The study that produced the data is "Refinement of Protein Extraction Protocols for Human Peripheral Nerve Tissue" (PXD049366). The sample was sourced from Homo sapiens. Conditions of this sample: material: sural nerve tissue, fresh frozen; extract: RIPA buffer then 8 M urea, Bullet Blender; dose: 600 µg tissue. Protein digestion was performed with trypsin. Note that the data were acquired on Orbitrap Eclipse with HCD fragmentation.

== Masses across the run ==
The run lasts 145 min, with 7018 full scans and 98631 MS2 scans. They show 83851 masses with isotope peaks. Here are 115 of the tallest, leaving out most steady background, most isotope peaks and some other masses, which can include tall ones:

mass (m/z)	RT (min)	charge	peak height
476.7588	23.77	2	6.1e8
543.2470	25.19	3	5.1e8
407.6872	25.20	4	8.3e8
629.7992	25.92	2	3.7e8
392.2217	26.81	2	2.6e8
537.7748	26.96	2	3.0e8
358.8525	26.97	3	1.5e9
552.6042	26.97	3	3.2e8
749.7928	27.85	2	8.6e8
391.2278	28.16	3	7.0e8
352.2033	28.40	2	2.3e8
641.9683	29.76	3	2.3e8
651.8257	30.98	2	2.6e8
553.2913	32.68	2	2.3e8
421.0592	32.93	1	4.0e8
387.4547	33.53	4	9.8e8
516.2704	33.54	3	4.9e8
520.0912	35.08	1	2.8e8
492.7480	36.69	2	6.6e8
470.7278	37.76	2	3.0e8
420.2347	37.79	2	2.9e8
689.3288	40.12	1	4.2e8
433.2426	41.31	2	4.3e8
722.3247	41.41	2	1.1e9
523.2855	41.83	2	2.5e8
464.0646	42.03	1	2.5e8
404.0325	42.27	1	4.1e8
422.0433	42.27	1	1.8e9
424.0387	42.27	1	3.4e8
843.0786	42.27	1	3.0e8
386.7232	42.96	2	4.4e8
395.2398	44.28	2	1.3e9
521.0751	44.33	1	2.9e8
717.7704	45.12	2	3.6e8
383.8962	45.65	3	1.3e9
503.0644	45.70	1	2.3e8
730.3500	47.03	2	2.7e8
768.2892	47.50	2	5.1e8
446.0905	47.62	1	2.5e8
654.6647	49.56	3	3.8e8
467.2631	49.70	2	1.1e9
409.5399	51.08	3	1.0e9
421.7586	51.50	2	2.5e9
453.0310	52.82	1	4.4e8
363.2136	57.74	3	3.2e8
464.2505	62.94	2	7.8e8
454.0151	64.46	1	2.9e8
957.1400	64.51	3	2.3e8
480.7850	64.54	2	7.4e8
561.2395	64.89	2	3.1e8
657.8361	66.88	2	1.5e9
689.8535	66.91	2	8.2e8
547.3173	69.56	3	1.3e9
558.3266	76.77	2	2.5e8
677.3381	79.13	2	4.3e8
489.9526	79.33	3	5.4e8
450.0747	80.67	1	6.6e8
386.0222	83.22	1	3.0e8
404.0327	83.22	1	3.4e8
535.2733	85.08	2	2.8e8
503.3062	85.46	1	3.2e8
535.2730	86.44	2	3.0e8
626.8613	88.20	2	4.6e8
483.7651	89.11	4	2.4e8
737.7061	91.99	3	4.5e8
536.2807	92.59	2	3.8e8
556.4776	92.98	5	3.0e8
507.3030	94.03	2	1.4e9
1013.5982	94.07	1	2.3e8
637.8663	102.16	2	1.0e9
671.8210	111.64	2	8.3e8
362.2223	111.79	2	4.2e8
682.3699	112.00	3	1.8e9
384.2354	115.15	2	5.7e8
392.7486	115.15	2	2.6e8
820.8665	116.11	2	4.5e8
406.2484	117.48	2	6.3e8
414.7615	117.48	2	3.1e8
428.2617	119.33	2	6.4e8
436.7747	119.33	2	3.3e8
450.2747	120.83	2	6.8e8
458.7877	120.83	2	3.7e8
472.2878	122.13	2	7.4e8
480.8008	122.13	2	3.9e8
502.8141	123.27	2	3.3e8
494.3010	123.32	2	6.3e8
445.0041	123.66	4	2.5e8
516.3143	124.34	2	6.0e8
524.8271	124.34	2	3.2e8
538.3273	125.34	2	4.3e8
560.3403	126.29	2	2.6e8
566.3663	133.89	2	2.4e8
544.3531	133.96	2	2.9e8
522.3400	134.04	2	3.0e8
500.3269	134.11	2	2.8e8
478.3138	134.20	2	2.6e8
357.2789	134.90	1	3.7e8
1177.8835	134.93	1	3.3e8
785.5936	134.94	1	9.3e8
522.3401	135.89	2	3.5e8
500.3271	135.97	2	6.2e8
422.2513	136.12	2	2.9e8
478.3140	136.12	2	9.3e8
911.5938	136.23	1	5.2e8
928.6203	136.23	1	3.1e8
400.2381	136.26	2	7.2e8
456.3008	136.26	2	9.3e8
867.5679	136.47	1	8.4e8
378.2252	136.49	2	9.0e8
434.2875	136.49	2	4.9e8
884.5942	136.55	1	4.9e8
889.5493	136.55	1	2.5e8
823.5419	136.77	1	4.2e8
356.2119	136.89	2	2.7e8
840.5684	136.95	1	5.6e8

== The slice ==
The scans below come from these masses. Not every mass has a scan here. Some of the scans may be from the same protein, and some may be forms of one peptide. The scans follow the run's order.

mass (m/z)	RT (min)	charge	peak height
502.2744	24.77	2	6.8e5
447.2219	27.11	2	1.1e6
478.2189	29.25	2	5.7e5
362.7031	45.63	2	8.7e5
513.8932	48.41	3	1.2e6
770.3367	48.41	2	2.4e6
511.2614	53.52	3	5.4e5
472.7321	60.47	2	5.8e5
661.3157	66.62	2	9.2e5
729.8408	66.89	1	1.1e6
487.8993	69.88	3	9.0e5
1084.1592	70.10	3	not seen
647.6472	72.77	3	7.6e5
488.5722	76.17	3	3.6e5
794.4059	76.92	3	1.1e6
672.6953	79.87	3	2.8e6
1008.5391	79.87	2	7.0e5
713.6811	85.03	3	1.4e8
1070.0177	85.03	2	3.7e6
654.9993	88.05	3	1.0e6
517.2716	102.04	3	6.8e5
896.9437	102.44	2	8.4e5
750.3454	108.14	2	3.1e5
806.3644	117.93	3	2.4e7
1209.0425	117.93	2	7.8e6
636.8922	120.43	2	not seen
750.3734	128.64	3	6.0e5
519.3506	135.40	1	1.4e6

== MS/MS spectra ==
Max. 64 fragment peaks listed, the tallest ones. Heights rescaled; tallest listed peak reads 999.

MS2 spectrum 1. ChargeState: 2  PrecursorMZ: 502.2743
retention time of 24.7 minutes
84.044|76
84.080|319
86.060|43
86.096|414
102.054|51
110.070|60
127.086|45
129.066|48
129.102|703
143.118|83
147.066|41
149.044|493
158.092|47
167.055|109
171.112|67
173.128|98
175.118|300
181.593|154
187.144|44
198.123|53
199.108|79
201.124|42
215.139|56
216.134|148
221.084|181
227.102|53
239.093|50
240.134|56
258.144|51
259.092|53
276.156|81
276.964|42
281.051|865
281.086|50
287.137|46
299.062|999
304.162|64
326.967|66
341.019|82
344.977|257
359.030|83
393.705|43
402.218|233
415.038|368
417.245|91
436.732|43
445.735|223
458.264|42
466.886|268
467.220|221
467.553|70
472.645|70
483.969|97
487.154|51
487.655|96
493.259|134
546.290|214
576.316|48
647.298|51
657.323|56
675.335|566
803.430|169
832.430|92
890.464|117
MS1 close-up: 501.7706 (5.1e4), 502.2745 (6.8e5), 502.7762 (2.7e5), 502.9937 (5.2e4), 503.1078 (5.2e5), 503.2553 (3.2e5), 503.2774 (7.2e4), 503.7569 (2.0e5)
Marked peaks:
  675.335 y5
  86.096 imm L/I
  84.080 imm K-NH3
  175.118 y1
  402.218 y6++
  445.735 y7++
  546.290 y4
  803.430 y6
  890.464 y7
  173.128 a2
  417.245 y3
  84.044 imm E-H2O
  304.162 y2
  657.323 y5-H2O
  102.054 imm E
  158.092 y1-NH3
  287.137 y2-NH3
  393.705 y6-NH3++
  436.732 y7-H2O++
  458.264 b4
  201.124 b2
First choice: LSKEEIER (prob. 98%)

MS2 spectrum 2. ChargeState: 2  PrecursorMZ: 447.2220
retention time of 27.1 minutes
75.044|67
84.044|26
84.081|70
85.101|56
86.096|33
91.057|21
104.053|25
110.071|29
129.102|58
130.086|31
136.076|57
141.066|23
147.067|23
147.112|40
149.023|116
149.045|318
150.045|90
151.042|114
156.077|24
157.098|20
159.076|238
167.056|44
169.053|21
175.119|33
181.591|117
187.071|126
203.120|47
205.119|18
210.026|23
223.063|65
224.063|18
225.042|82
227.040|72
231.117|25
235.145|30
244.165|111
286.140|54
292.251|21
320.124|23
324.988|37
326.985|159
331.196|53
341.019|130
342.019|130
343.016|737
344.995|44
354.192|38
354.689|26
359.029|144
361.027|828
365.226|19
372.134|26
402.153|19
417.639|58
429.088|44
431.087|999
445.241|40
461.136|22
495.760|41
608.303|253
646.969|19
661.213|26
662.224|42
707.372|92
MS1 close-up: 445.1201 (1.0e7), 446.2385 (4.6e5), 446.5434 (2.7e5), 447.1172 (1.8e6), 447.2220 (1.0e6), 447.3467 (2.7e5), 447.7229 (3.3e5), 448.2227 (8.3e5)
Marked peaks:
  608.303 y5
  159.076 a2
  187.071 b2
  244.165 y2
  707.372 y6
  84.081 imm K-NH3
  129.102 y1-H2O
  136.076 imm Y
  286.140 b3
  331.196 y3
  147.112 y1
  445.241 y4
  354.192 y6++
  130.086 y1-NH3
First choice: DAVYNSPK (prob. 99%)

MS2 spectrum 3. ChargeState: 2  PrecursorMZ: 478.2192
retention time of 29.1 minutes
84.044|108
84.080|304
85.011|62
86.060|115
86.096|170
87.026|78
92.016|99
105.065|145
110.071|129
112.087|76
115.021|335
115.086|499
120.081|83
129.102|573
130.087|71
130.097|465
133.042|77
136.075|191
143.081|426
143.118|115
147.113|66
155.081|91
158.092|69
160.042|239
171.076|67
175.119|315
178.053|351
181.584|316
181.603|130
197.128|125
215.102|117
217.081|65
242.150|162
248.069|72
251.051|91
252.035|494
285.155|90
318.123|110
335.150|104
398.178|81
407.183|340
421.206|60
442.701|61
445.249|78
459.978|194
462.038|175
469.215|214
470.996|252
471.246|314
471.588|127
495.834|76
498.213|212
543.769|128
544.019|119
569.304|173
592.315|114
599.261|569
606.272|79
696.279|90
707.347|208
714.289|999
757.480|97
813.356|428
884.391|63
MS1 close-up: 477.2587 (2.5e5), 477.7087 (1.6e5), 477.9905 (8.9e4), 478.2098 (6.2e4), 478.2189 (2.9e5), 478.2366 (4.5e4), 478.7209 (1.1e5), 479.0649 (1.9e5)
Marked peaks:
  714.289 y5
  599.261 y4
  115.086 a2
  813.356 y6
  143.081 b2
  407.183 y6++
  175.119 y1
  469.215 precursor-H2O++
  498.213 y3
  136.075 imm Y
  242.150 b3
  318.123 y2-NH3
  335.150 y2
  696.279 y5-H2O
  398.178 y6-H2O++
  133.042 imm C(cam)
  112.087 imm R-NH3
  158.092 y1-NH3
  884.391 y7
  442.701 y7++
First choice: AAVDTYC[Carbamidomethyl]R (prob. 99%)

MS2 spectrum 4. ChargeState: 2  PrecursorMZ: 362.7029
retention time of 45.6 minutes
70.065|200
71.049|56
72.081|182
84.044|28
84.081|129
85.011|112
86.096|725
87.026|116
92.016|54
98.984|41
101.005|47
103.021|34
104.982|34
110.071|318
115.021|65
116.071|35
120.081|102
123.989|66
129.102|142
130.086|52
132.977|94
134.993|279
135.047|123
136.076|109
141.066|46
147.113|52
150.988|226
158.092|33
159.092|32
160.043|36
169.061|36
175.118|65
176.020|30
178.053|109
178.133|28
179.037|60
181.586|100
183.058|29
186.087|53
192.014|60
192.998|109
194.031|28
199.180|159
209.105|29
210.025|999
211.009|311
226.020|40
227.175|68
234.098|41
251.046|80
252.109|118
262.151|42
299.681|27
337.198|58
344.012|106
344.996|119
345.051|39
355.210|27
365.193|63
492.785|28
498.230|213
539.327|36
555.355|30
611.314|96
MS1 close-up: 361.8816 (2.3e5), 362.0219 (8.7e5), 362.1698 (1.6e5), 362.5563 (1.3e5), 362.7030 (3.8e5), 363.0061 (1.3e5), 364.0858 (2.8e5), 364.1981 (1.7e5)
Marked peaks:
  70.065 imm P
  129.102 y1-H2O
  84.081 imm K-NH3
  186.087 b2
  130.086 y1-NH3
  147.113 y1
  539.327 y5
  169.061 b2-NH3
  158.092 a2
First choice: NAPTPPK (prob. 60%) / other (prob. 40%)

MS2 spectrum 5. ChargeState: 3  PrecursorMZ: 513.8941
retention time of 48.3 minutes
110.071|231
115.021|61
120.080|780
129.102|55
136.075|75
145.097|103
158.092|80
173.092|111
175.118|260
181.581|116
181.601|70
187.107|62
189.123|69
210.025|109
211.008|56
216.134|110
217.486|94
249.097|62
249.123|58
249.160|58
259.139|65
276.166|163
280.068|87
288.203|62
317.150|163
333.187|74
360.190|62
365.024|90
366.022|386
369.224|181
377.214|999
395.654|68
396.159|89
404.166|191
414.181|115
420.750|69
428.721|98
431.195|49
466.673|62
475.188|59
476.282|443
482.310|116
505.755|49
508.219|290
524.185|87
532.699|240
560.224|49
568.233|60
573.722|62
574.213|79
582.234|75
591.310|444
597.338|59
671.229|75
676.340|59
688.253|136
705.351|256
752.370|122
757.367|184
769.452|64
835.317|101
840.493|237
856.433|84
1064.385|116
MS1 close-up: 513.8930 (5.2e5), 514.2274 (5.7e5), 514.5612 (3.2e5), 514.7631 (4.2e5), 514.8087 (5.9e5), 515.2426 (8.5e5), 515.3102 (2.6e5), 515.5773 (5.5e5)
Marked peaks:
  377.214 y3
  120.080 imm F
  591.310 y5
  476.282 y4
  508.219 precursor-NH3+++
  175.118 y1
  705.351 y6
  532.699 b8++
  110.071 imm H
  276.166 y2
  688.253 b5
  1064.385 b8
  414.181 b3
  835.317 b6
  524.185 b8-NH3++
  158.092 y1-NH3
  574.213 b4
  582.234 b9++
  671.229 b5-NH3
  259.139 y2-NH3
  360.190 y3-NH3
  466.673 b7-NH3++
  573.722 b9-NH3++
  475.188 b7++
  249.123 a2
First choice: FEHC[Carbamidomethyl]NFNDVTTR (prob. 99%)
Probable second peptide in the scan: TAVC[Carbamidomethyl]DIPPR (2+), giving b2 173.092, y3 369.224, y4 482.310, y5 597.338, y6 757.367, y7 856.433

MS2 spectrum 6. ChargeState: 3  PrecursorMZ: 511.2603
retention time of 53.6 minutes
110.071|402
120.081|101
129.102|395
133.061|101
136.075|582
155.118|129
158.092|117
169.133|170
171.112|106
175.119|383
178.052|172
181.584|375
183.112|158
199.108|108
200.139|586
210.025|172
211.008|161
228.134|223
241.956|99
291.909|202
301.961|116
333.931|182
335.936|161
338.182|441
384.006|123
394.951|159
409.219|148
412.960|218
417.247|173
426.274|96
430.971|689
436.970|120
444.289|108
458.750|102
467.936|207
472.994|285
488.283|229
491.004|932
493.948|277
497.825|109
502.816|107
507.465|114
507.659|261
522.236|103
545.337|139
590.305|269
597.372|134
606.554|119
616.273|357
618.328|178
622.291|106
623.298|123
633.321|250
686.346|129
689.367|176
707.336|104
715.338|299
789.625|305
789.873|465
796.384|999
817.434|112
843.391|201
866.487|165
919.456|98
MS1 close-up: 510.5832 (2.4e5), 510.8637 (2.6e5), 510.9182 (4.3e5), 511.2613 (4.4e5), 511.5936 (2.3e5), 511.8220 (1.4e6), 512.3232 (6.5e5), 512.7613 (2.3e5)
Marked peaks:
  136.075 imm Y
  338.182 y2
  110.071 imm H
  175.119 y1
  616.273 y4
  715.338 y5
  590.305 b6
  843.391 y6
  689.367 b7
  169.133 a2
  409.219 b8++
  158.092 y1-NH3
  817.434 b8
  458.750 b9++
First choice: VPHNAAVQVYDYR (prob. 99%)

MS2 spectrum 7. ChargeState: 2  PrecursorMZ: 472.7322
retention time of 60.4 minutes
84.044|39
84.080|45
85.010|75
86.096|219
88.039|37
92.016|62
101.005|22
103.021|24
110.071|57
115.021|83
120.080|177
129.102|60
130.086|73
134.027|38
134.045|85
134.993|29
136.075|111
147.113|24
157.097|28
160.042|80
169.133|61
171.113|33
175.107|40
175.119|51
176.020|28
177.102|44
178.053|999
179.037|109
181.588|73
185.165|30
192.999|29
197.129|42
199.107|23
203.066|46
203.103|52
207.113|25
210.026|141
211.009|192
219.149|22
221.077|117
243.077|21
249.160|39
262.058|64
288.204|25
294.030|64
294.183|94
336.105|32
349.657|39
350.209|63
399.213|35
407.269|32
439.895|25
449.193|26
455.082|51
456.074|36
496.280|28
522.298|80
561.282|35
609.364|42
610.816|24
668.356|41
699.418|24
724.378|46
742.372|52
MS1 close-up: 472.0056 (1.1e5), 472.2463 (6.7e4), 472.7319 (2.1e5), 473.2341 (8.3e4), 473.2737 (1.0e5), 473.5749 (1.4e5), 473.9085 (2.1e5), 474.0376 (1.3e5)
Marked peaks:
  86.096 imm L/I
  221.077 y2
  134.045 y1
  203.103 b2
  742.372 y7
  724.378 b7
  203.066 y2-H2O
  609.364 b6
  175.107 a2
  88.039 imm D
  336.105 y3
  496.280 b5
  449.193 y4
First choice: TTPPVLDSD (prob. 65%) / other (prob. 35%)

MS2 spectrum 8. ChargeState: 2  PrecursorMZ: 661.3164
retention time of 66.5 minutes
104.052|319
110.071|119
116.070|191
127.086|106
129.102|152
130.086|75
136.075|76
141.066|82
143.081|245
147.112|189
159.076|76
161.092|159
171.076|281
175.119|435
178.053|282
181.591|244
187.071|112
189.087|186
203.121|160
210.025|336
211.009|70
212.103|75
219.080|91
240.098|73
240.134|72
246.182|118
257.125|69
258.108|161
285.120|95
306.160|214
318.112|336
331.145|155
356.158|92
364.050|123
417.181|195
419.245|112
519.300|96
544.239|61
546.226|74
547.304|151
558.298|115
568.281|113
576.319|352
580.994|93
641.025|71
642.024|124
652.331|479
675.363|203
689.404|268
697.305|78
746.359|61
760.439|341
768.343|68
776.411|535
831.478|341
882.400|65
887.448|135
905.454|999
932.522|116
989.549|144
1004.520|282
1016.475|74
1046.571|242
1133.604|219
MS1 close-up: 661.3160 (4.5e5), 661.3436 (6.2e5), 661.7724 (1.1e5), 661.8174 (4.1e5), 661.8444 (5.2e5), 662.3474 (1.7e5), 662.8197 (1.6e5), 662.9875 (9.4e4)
Marked peaks:
  905.454 y7
  776.411 y6
  175.119 y1
  318.112 b3
  104.052 imm M
  1004.520 y8
  306.160 y2
  675.363 y5
  417.181 b4
  547.304 y4
  887.448 y7-H2O
  568.281 y9++
  419.245 y3
  187.071 b2
  159.076 a2
  546.226 b5
  1016.475 b9
First choice: ADMVETQQLMR (prob. 99%)
Probable second peptide in the scan: STSGGTAALGC[Carbamidomethyl]LVK (2+), giving y1 147.112, b2 189.087, y2 246.182, y4 519.300, y5 576.319, y6 689.404, y7 760.439, y8 831.478, y9 932.522, y10 989.549, y11 1046.571, y12 1133.604

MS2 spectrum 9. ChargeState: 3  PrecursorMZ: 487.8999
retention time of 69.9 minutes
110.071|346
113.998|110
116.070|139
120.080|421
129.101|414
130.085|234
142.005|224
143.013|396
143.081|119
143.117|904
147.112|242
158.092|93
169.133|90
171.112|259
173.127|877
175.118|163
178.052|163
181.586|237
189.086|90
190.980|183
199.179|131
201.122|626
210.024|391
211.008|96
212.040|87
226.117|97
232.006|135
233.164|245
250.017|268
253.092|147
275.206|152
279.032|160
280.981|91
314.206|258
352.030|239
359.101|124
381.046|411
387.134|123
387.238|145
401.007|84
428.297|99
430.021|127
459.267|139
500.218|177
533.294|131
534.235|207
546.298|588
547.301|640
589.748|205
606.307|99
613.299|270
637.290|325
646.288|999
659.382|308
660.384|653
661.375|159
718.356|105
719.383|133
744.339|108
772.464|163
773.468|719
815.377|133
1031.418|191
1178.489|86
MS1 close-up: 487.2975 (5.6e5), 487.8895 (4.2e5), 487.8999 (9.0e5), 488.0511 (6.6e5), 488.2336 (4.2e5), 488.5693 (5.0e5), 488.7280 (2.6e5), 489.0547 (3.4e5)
Marked peaks:
  120.080 imm F
  129.101 y1-H2O
  110.071 imm H
  613.299 b5
  147.112 y1
  130.085 y1-NH3
  534.235 b9++
  500.218 b4
  116.070 y2-NH3++
  815.377 b7
  387.134 b3
  744.339 b6
  718.356 y6
First choice: M[Oxidation]QE[Dehydrated]LLMAHDFTK (prob. 45%) / other (prob. 55%)

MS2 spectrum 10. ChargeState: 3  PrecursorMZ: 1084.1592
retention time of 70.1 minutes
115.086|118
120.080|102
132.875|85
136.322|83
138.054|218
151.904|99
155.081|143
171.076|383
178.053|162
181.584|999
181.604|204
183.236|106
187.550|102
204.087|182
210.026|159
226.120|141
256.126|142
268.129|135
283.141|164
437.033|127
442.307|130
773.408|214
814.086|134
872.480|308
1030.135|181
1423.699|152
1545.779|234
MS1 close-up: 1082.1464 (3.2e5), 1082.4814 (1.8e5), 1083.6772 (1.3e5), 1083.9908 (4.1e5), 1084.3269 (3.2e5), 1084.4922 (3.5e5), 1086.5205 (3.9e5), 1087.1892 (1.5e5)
Marked peaks: no assignments
First choice: no reliable match

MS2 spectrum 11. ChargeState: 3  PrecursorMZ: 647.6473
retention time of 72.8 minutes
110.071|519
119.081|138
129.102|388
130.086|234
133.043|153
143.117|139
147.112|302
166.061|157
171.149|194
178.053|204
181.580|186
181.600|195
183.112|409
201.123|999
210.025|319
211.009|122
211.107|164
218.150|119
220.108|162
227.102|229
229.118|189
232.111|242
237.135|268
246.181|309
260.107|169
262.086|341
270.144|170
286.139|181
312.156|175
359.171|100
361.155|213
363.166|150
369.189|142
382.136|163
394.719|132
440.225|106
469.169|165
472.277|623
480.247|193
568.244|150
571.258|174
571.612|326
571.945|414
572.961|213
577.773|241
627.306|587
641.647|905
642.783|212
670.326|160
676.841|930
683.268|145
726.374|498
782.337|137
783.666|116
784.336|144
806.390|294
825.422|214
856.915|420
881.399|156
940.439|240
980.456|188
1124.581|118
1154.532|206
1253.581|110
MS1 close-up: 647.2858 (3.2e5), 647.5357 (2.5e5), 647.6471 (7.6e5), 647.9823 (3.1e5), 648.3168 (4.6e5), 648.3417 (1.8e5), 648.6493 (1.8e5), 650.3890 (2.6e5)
Marked peaks:
  201.123 a2
  676.841 y12++
  641.647 precursor-H2O+++
  472.277 y4
  627.306 y11++
  110.071 imm H
  726.374 y13++
  856.915 y15++
  571.945 y15+++ isotope
  129.102 y1-H2O
  262.086 int. TC[Carbamidomethyl]
  571.612 y15+++
  246.181 y2
  147.112 y1
  806.390 y14++
  232.111 int. C[Carbamidomethyl]V-CO
  577.773 y10++
  940.439 y8
  130.086 y1-NH3
  227.102 int. PE
  361.155 int. VTC[Carbamidomethyl]
  1154.532 y10
  229.118 b2
  312.156 b3-H2O
  571.258 b5-H2O
  260.107 int. C[Carbamidomethyl]V
  469.169 int. SHED
  211.107 b2-H2O
  382.136 int. HED
  670.326 b6-H2O
  133.043 imm C(cam)
First choice: EVTC[Carbamidomethyl]VVVDVSHEDPEVK (prob. 99%)

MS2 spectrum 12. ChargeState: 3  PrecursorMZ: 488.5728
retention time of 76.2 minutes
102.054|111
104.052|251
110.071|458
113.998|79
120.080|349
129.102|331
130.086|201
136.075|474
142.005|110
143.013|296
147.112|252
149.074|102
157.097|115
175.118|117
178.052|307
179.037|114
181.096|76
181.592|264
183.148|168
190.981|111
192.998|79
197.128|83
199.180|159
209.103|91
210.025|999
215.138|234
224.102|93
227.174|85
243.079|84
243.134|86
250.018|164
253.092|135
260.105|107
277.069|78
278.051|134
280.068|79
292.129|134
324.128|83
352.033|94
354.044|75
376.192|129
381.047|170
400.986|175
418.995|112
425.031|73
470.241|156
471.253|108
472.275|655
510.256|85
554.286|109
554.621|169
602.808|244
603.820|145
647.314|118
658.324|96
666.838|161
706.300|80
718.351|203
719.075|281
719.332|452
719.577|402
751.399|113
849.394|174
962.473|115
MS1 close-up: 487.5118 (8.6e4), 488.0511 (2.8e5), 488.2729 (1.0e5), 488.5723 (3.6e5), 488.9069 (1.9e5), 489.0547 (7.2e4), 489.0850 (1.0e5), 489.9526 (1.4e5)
Marked peaks:
  110.071 imm H
  120.080 imm F
  129.102 y1-H2O
  147.112 y1
  104.052 imm M
  602.808 y10++
  718.351 y6
  130.086 y1-NH3
  849.394 y7
  666.838 y11++
  647.314 y5
  962.473 y8
  102.054 imm E
  260.105 b2
  658.324 y11-NH3++
  510.256 y4
  243.079 b2-NH3
  324.128 int. AHD
First choice: MQELLMAHDFTK (prob. 99%)

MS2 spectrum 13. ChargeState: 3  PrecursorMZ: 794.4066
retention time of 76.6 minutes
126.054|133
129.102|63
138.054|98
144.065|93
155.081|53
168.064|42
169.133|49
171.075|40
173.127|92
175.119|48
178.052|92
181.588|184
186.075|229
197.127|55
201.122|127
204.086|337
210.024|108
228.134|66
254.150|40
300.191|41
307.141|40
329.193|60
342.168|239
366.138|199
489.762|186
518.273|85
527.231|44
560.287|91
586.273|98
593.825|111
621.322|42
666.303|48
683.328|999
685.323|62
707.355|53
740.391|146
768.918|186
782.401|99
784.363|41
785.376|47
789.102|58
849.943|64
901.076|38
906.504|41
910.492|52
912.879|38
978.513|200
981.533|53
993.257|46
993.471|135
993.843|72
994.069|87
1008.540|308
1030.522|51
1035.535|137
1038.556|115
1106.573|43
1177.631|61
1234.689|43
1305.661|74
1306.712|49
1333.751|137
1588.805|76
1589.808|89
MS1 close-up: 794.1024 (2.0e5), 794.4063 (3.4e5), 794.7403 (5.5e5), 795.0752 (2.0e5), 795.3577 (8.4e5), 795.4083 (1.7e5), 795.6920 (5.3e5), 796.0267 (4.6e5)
Marked peaks:
  683.328 y6
  204.086 ox HexNAc
  1008.540 Y0++
  342.168 y6++
  186.075 ox HexNAc-H2O
  978.513 y9
  366.138 ox HexHexNAc
  489.762 y9++
  740.391 Y1+++
  1035.535 y10
  1333.751 b15
  201.122 b2
  1038.556 b12
  782.401 y7
  138.054 ox HexNAc fragment
  586.273 y5
  144.065 ox HexNAc fragment
  173.127 a2
  1589.808 y17 isotope
  518.273 y10++
  1588.805 y17
  1305.661 y14
  228.134 int. VQ
  849.943 y18-H2O++
  1177.631 y12
  329.193 y3
  197.127 int. PV
  155.081 int. GP
  981.533 b11
  910.492 b10
  169.133 int. PV-CO
  175.119 y1
  666.303 y6-NH3
  1106.573 y11
  1234.689 b14
  168.064 ox HexNAc-2H2O
  300.191 b3
  254.150 int. GPV
First choice: TVVQPSVGAAAGPVVPPC[Carbamidomethyl]PGR plus O-linked sugar of composition HexNAc1Hex1 (+365.132 Da), site not determined (prob. 90%)

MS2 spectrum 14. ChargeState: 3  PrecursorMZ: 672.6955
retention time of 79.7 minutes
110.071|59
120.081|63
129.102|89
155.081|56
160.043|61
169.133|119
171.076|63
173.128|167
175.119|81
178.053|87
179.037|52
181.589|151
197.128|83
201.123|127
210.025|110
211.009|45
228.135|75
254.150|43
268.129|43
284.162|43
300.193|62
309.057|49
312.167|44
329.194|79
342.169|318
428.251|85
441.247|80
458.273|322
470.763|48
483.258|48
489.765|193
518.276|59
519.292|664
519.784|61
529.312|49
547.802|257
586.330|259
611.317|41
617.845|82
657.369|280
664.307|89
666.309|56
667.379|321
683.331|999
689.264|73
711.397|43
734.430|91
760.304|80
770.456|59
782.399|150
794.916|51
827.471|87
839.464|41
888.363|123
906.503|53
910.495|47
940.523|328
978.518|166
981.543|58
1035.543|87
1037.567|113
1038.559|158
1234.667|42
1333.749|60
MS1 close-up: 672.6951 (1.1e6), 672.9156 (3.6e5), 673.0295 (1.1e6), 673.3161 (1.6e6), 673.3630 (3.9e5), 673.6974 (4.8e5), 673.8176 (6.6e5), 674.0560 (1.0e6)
Marked peaks:
  683.331 y6
  342.169 y6++
  489.765 y9++
  173.128 a2
  978.518 y9
  1038.559 b12
  782.399 y7
  201.123 b2
  1035.543 y10
  428.251 b4
  175.119 y1
  329.194 y3
  228.135 int. VGA
  300.193 b3
  1333.749 b15
  518.276 y10++
  981.543 b11
  666.309 y6-NH3
  794.916 y17++
  483.258 int. PSVGAA
  910.495 b10
  312.167 y3-NH3
  284.162 int. PSV
  711.397 b7
  254.150 int. GPV
  1234.667 b14
  839.464 b9
First choice: TVVQPSVGAAAGPVVPPC[Carbamidomethyl]PGR (prob. 99%)

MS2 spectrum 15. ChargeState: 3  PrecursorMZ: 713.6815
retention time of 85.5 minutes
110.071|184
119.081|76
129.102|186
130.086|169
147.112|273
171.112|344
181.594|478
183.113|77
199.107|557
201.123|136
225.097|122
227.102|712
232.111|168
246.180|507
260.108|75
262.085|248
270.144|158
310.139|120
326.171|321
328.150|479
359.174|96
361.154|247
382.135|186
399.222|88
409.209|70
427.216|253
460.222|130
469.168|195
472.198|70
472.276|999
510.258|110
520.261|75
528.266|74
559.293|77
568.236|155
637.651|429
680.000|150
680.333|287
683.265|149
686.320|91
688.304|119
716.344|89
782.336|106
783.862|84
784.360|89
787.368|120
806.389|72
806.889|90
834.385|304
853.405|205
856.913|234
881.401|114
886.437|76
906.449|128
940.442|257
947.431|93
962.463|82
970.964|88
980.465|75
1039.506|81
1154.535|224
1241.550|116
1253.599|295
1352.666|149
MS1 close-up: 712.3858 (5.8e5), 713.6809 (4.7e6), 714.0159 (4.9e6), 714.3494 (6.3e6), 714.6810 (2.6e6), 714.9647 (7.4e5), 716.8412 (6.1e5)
Relative to scan 11, this peptide measures about 198.10 Da heavier. Recurring here: that scan's y1, y2, y4, y8, y10, y14++ and y15++. Moved by the same mass: scan 11's b2 to 427.216 (b4 here).
Marked peaks:
  472.276 y4
  227.102 int. PE
  199.107 b2
  246.180 y2
  328.150 b3
  171.112 a2
  326.171 int. PEV
  834.385 b15++
  1253.599 y11
  680.333 y18+++ isotope
  147.112 y1
  940.442 y8
  427.216 b4
  262.085 int. TC[Carbamidomethyl]
  361.154 int. VTC[Carbamidomethyl]
  856.913 y15++
  1154.535 y10
  853.405 y7
  469.168 int. SHED
  129.102 y1-H2O
  382.135 int. HED
  110.071 imm H
  130.086 y1-NH3
  232.111 int. C[Carbamidomethyl]V-CO
  680.000 y18+++
  1352.666 y12
  201.123 int. VT
  460.222 int. VTC[Carbamidomethyl]V
  906.449 y16++
  225.097 int. SH
  787.368 b7
  310.139 b3-H2O
  688.304 b6
  510.258 b5-H2O
  359.174 int. C[Carbamidomethyl]VV
  947.431 b17++
  686.320 int. PEVTC[Carbamidomethyl]V
  806.889 y14++ isotope
  716.344 y6
  970.964 y17++
  399.222 a4
  962.463 y17-NH3++
  1039.506 y9
  183.113 int. VT-H2O
  886.437 b8
  520.261 y9++
  260.108 int. C[Carbamidomethyl]V
  528.266 b5
  806.389 y14++
  409.209 b4-H2O
First choice: TPEVTC[Carbamidomethyl]VVVDVSHEDPEVK (prob. 99%)

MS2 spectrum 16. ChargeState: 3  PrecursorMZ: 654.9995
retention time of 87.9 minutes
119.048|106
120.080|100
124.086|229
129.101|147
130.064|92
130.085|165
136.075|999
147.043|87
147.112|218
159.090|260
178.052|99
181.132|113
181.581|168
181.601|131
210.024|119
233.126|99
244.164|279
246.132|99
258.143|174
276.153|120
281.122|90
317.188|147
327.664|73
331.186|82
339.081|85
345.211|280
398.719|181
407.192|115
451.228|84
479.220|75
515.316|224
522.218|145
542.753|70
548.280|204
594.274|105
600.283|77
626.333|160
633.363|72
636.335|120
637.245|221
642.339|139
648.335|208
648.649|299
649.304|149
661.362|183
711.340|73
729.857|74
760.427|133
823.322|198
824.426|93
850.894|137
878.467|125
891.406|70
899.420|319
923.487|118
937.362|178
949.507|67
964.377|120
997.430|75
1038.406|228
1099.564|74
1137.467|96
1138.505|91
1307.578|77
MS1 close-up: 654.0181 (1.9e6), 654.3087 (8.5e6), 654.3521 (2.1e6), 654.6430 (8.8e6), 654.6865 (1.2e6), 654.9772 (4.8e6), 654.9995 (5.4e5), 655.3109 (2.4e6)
Marked peaks:
  136.075 imm Y
  147.112 y1
  398.719 y7++
  258.143 b3
  130.085 y1-NH3
  317.188 y6++
  129.101 y1-H2O
  120.080 imm F
  997.430 b10
  729.857 b14++
  633.363 y6
  949.507 y9-NH3
First choice: AVSYHASGHSVAYKPGGFK (prob. 90%)

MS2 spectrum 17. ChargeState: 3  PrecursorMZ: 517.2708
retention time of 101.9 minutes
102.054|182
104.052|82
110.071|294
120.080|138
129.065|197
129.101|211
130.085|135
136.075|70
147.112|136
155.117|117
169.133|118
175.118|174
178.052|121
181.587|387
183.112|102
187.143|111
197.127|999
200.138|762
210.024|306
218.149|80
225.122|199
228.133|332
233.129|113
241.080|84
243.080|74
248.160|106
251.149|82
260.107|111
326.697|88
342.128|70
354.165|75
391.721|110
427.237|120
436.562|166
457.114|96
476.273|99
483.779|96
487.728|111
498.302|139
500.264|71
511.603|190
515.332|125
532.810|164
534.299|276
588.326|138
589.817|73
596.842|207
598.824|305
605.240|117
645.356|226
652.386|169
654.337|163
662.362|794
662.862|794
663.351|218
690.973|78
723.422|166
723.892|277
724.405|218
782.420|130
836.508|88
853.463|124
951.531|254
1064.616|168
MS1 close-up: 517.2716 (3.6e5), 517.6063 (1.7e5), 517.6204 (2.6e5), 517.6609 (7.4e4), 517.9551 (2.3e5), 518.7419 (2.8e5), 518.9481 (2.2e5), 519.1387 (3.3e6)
Marked peaks:
  197.127 a2
  598.824 y10++
  110.071 imm H
  534.299 y9++
  663.351 y11++
  129.101 y1-H2O
  225.122 b2
  511.603 precursor-NH3+++
  102.054 imm E
  654.337 y11-H2O++
  498.302 y4
  120.080 imm F
  147.112 y1
  130.085 y1-NH3
  782.420 y6
  853.463 y7
  427.237 y7++
  391.721 y6++
  248.160 y2
  483.779 y8++
  354.165 b3
  589.817 y10-H2O++
First choice: [Gln->pyro-Glu]-QIEETLAHFHLTK (prob. 99%)

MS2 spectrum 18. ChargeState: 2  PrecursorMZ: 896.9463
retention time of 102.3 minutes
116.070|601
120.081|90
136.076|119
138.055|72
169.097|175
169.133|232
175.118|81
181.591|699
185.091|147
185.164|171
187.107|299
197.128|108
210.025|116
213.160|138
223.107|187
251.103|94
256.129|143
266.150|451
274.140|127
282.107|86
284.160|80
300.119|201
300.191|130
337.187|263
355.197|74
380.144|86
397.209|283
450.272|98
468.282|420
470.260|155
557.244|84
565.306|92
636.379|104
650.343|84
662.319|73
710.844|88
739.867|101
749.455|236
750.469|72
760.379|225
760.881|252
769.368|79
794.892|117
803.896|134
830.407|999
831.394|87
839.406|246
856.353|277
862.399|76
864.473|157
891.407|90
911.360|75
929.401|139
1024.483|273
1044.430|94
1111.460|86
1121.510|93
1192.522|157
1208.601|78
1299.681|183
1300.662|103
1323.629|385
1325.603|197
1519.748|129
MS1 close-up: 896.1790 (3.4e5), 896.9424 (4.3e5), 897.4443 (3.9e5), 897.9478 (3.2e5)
Marked peaks:
  116.070 y1
  266.150 int. PAP
  468.282 b5
  1323.629 b13
  187.107 y2
  397.209 int. PALD
  337.187 int. PAPA
  749.455 b8
  300.119 int. PSD
  1325.603 y13
  169.097 y2-H2O
  185.164 a2
  864.473 b9
  470.260 y5
  256.129 y3-H2O
  929.401 y9
  213.160 b2
  300.191 b3
  1519.748 b15
  274.140 y3
  636.379 b7
  450.272 b5-H2O
  1044.430 y10
  282.107 int. PSD-H2O
  284.160 int. PVS
  769.368 y8
  1208.601 b12
  355.197 y4-H2O
First choice: VLSPAPALDC[Carbamidomethyl]PSDPVSAP (prob. 99%)

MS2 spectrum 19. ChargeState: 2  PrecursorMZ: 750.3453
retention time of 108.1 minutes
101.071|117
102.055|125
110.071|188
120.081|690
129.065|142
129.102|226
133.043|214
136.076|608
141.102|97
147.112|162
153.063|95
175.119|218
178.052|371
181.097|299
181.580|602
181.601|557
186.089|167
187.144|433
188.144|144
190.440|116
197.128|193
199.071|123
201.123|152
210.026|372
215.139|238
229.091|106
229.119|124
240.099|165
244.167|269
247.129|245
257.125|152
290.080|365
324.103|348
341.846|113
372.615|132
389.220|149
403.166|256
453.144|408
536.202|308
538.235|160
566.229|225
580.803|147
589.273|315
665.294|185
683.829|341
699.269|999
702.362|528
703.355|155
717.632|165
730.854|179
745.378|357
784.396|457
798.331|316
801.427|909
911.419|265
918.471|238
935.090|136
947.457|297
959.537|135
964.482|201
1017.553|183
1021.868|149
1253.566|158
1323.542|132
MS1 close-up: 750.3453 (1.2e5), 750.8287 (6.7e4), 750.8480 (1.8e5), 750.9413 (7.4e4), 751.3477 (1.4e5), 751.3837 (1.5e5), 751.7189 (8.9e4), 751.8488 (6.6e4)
Marked peaks:
  699.269 y5
  801.427 b7
  120.081 imm F
  136.076 imm Y
  702.362 b6
  784.396 b7-NH3
  453.144 int. YC[Carbamidomethyl]E
  798.331 y6
  589.273 b5
  536.202 y4
  947.457 b8-NH3
  911.419 y7
  403.166 int. C[Carbamidomethyl]EI
  247.129 y2
  566.229 int. YC[Carbamidomethyl]EI
  133.043 imm C(cam)
  964.482 b8
  186.089 b2
  1253.566 b10
  389.220 int. QFL
  102.055 imm E
  229.119 y2-H2O
  101.071 imm Q
First choice: ANQQFLVYC[Carbamidomethyl]EID (prob. 99%)

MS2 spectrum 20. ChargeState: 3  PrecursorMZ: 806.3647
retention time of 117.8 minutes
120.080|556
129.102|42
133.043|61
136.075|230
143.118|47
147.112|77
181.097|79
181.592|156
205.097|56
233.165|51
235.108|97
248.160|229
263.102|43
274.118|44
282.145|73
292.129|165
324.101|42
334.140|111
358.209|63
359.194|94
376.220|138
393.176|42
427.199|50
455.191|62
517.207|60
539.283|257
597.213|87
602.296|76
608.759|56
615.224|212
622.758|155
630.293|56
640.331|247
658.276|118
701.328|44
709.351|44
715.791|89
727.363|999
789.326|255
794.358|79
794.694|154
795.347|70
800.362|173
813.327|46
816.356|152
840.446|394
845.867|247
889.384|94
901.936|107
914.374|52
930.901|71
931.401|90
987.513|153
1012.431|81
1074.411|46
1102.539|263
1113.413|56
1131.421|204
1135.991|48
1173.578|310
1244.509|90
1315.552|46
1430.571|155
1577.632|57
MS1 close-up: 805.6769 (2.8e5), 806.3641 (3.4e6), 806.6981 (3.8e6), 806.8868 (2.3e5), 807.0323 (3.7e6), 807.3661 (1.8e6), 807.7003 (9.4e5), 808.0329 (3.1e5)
Marked peaks:
  727.363 y6
  120.080 imm F
  840.446 y7
  1173.578 y10
  1102.539 y9
  539.283 y4
  640.331 y5
  136.075 imm Y
  248.160 y2
  615.224 b5
  1131.421 b10
  800.362 precursor-H2O+++
  292.129 b3
  1430.571 b13
  987.513 y8
  376.220 y3
  334.140 int. ADF
  901.936 y16++
  235.108 int. DF-CO
  359.194 y3-NH3
  1244.509 b11
  597.213 b5-H2O
  147.112 y1
  358.209 y3-H2O
  455.191 b4
  133.043 imm C(cam)
  517.207 int. PTTC[Carbamidomethyl]G
  1577.632 b14
  630.293 int. PTTC[Carbamidomethyl]GI
  205.097 b2
  1113.413 b10-H2O
  914.374 b8
  427.199 a4
  813.327 b7
  1315.552 b12
  1074.411 b9
  274.118 b3-H2O
  709.351 y6-H2O
  263.102 int. DF
  393.176 int. TYQ
  129.102 y1-H2O
  324.101 int. YC[Carbamidomethyl]
First choice: FGSYC[Carbamidomethyl]PTTC[Carbamidomethyl]GIADFLSTYQTK (prob. 99%)

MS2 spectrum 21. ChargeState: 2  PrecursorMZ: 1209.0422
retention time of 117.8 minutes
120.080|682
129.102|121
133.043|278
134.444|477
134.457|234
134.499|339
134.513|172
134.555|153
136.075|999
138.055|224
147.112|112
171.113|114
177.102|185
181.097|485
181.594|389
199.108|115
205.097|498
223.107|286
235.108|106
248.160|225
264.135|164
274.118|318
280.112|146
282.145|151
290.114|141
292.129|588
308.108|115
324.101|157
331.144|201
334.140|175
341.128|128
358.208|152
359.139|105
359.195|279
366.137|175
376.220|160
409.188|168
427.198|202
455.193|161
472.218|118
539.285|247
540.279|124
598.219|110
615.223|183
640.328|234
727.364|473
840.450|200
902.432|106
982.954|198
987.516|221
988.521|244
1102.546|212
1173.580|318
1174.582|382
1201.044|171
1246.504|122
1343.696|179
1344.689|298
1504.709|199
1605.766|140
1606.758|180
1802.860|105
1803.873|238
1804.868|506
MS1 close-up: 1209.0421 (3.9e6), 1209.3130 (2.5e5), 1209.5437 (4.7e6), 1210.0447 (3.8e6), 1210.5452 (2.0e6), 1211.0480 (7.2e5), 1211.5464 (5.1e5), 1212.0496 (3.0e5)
The same neutral mass as scan 20, in a different charge state and at about the same time. Recurring here: that scan's y3, y4, y5, y6, y7, y8, y9 and y10.
Marked peaks:
  136.075 imm Y
  120.080 imm F
  292.129 b3
  205.097 b2
  181.097 int. PT-H2O
  727.364 y6
  1174.582 y10 isotope
  274.118 b3-H2O
  1173.580 y10
  359.195 y3-NH3
  133.043 imm C(cam)
  539.285 y4
  988.521 y8 isotope
  640.328 y5
  248.160 y2
  987.516 y8
  1102.546 y9
  427.198 a4
  331.144 int. C[Carbamidomethyl]GI
  840.450 y7
  177.102 a2
  615.223 b5
  1343.696 y12
  334.140 int. ADF
  264.135 a3
  455.193 b4
  376.220 y3
  324.101 int. YC[Carbamidomethyl]
  358.208 y3-H2O
  341.128 int. C[Carbamidomethyl]PT-H2O
  129.102 y1-H2O
  199.108 int. PT
  171.113 int. GI
  147.112 y1
  359.139 int. C[Carbamidomethyl]PT
  1802.860 y16
First choice: FGSYC[Carbamidomethyl]PTTC[Carbamidomethyl]GIADFLSTYQTK (prob. 99%)

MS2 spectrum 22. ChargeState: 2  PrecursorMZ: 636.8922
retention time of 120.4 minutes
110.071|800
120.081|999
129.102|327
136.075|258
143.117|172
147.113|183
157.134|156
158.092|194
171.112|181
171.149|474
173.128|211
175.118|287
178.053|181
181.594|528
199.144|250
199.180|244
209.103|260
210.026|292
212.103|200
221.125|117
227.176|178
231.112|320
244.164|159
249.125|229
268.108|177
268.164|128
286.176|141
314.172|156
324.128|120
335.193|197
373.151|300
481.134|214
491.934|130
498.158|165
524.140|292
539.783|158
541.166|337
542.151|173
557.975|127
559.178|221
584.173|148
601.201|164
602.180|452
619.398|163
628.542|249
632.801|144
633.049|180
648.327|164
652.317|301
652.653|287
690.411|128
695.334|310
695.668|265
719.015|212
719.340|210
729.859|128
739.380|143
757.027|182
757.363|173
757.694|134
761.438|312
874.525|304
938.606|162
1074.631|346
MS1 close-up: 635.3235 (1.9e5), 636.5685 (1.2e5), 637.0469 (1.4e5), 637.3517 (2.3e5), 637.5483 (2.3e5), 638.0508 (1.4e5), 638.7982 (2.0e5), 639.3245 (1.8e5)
Marked peaks:
  171.149 a2
  1074.631 y10
  129.102 y1-H2O
  761.438 y7
  874.525 y8
  199.144 b2
  335.193 y3
  147.113 y1
  938.606 b9
  286.176 b3
  268.164 b3-H2O
  690.411 y6
First choice: VVSIIAELLSTK (prob. 99%)

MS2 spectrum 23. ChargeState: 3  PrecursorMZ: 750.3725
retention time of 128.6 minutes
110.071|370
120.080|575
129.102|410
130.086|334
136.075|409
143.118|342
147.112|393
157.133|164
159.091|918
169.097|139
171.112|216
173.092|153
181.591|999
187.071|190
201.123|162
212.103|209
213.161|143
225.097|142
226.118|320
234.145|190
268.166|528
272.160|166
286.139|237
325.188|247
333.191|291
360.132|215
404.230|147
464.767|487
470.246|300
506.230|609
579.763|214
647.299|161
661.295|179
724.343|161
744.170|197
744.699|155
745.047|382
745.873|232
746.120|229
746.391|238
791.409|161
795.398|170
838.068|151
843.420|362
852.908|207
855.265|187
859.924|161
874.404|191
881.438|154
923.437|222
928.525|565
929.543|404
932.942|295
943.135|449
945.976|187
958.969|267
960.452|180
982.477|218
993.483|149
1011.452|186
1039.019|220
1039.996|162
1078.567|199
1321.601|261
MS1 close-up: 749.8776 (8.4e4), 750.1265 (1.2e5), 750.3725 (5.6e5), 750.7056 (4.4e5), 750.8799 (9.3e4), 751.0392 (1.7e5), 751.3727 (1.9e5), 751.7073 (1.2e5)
Marked peaks:
  159.091 imm W
  120.080 imm F
  928.525 y9
  268.166 b3-H2O
  464.767 y9++
  129.102 y1-H2O
  136.075 imm Y
  147.112 y1
  130.086 y1-NH3
  226.118 int. PGA
  932.942 y16++
  333.191 y2
  1321.601 b11
  325.188 int. PGAV
  1039.019 y18++
  982.477 y17++
  852.908 y15++
  1011.452 b9
  272.160 int. AVT
  744.699 precursor-NH3+++
  173.092 b2
  404.230 y3
First choice: ATLVC[Carbamidomethyl]LISDFYPGAVTVAWK and a calcium ion in place of two protons (+37.947 Da), position not fixed by the fragments (prob. 40%) / other (prob. 60%)

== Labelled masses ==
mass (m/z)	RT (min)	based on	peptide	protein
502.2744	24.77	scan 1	LSKEEIER	HSPA1A (or a close relative)
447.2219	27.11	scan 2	DAVYNSPK	OLFML1
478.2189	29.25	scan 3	AAVDTYC[Carbamidomethyl]R	HLA-DRB1 (or a close relative)
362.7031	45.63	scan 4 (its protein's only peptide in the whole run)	NAPTPPK (uncertain)	ABL2, if the peptide is right (rests on one peptide)
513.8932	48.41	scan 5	FEHC[Carbamidomethyl]NFNDVTTR	CD59
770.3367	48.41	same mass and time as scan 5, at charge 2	FEHC[Carbamidomethyl]NFNDVTTR	CD59
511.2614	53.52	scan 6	VPHNAAVQVYDYR	MVP
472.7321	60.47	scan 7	TTPPVLDSD (uncertain)	Immunoglobulin gamma-1 heavy chain (P0DOX5) (or a close relative), if the peptide is right
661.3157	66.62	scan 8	ADMVETQQLMR	EHD2
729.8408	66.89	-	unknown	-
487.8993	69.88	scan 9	M[Oxidation]QE[Dehydrated]LLMAHDFTK (only a guess)	EHD2, if the peptide is right
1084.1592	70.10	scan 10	unknown	-
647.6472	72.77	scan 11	EVTC[Carbamidomethyl]VVVDVSHEDPEVK	Immunoglobulin gamma-1 heavy chain (P0DOX5) (or a close relative)
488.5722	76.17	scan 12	MQELLMAHDFTK	EHD2
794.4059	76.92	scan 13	TVVQPSVGAAAGPVVPPC[Carbamidomethyl]PGR + O-linked sugar of composition HexNAc1Hex1 (+365.132 Da) (site open)	AHSG
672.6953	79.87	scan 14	TVVQPSVGAAAGPVVPPC[Carbamidomethyl]PGR	AHSG
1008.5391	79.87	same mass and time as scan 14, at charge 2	TVVQPSVGAAAGPVVPPC[Carbamidomethyl]PGR	AHSG
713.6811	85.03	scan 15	TPEVTC[Carbamidomethyl]VVVDVSHEDPEVK	Immunoglobulin gamma-1 heavy chain (P0DOX5) (or a close relative)
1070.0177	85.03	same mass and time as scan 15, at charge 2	TPEVTC[Carbamidomethyl]VVVDVSHEDPEVK	Immunoglobulin gamma-1 heavy chain (P0DOX5) (or a close relative)
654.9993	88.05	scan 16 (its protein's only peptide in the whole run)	AVSYHASGHSVAYKPGGFK	CLDN18 (rests on one peptide)
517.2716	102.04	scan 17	[Gln->pyro-Glu]-QIEETLAHFHLTK	HK1
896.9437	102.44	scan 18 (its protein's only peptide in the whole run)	VLSPAPALDC[Carbamidomethyl]PSDPVSAP	PRX (rests on one peptide)
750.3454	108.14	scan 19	ANQQFLVYC[Carbamidomethyl]EID	FGG
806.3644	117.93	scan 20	FGSYC[Carbamidomethyl]PTTC[Carbamidomethyl]GIADFLSTYQTK	FGG
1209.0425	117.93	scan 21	FGSYC[Carbamidomethyl]PTTC[Carbamidomethyl]GIADFLSTYQTK	FGG
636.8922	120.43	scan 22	VVSIIAELLSTK	MYO1D
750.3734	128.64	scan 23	ATLVC[Carbamidomethyl]LISDFYPGAVTVAWK plus a calcium ion in place of two protons (+37.947 Da), site not determined (only a guess)	IGLC2 (or a close relative), if the peptide is right
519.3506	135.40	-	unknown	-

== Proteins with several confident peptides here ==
- Scans 8 and 12: 2 peptides of EH domain-containing protein 2 (EHD2, Q9NZN4). These scans cover residues 221-231 and 359-370 of its 543 residues. Scan 9 may belong here too.
- Scans 11 and 15: 2 peptides of Immunoglobulin gamma-1 heavy chain (P0DOX5). These scans cover residues 258-276 of its 449 residues. Each could also come from a close relative. Scan 7 may belong here too.
- Scans 19, 20 and 21: 2 peptides of Fibrinogen gamma chain (FGG, P02679). These scans cover residues 41-61 and 200-211 of its 453 residues.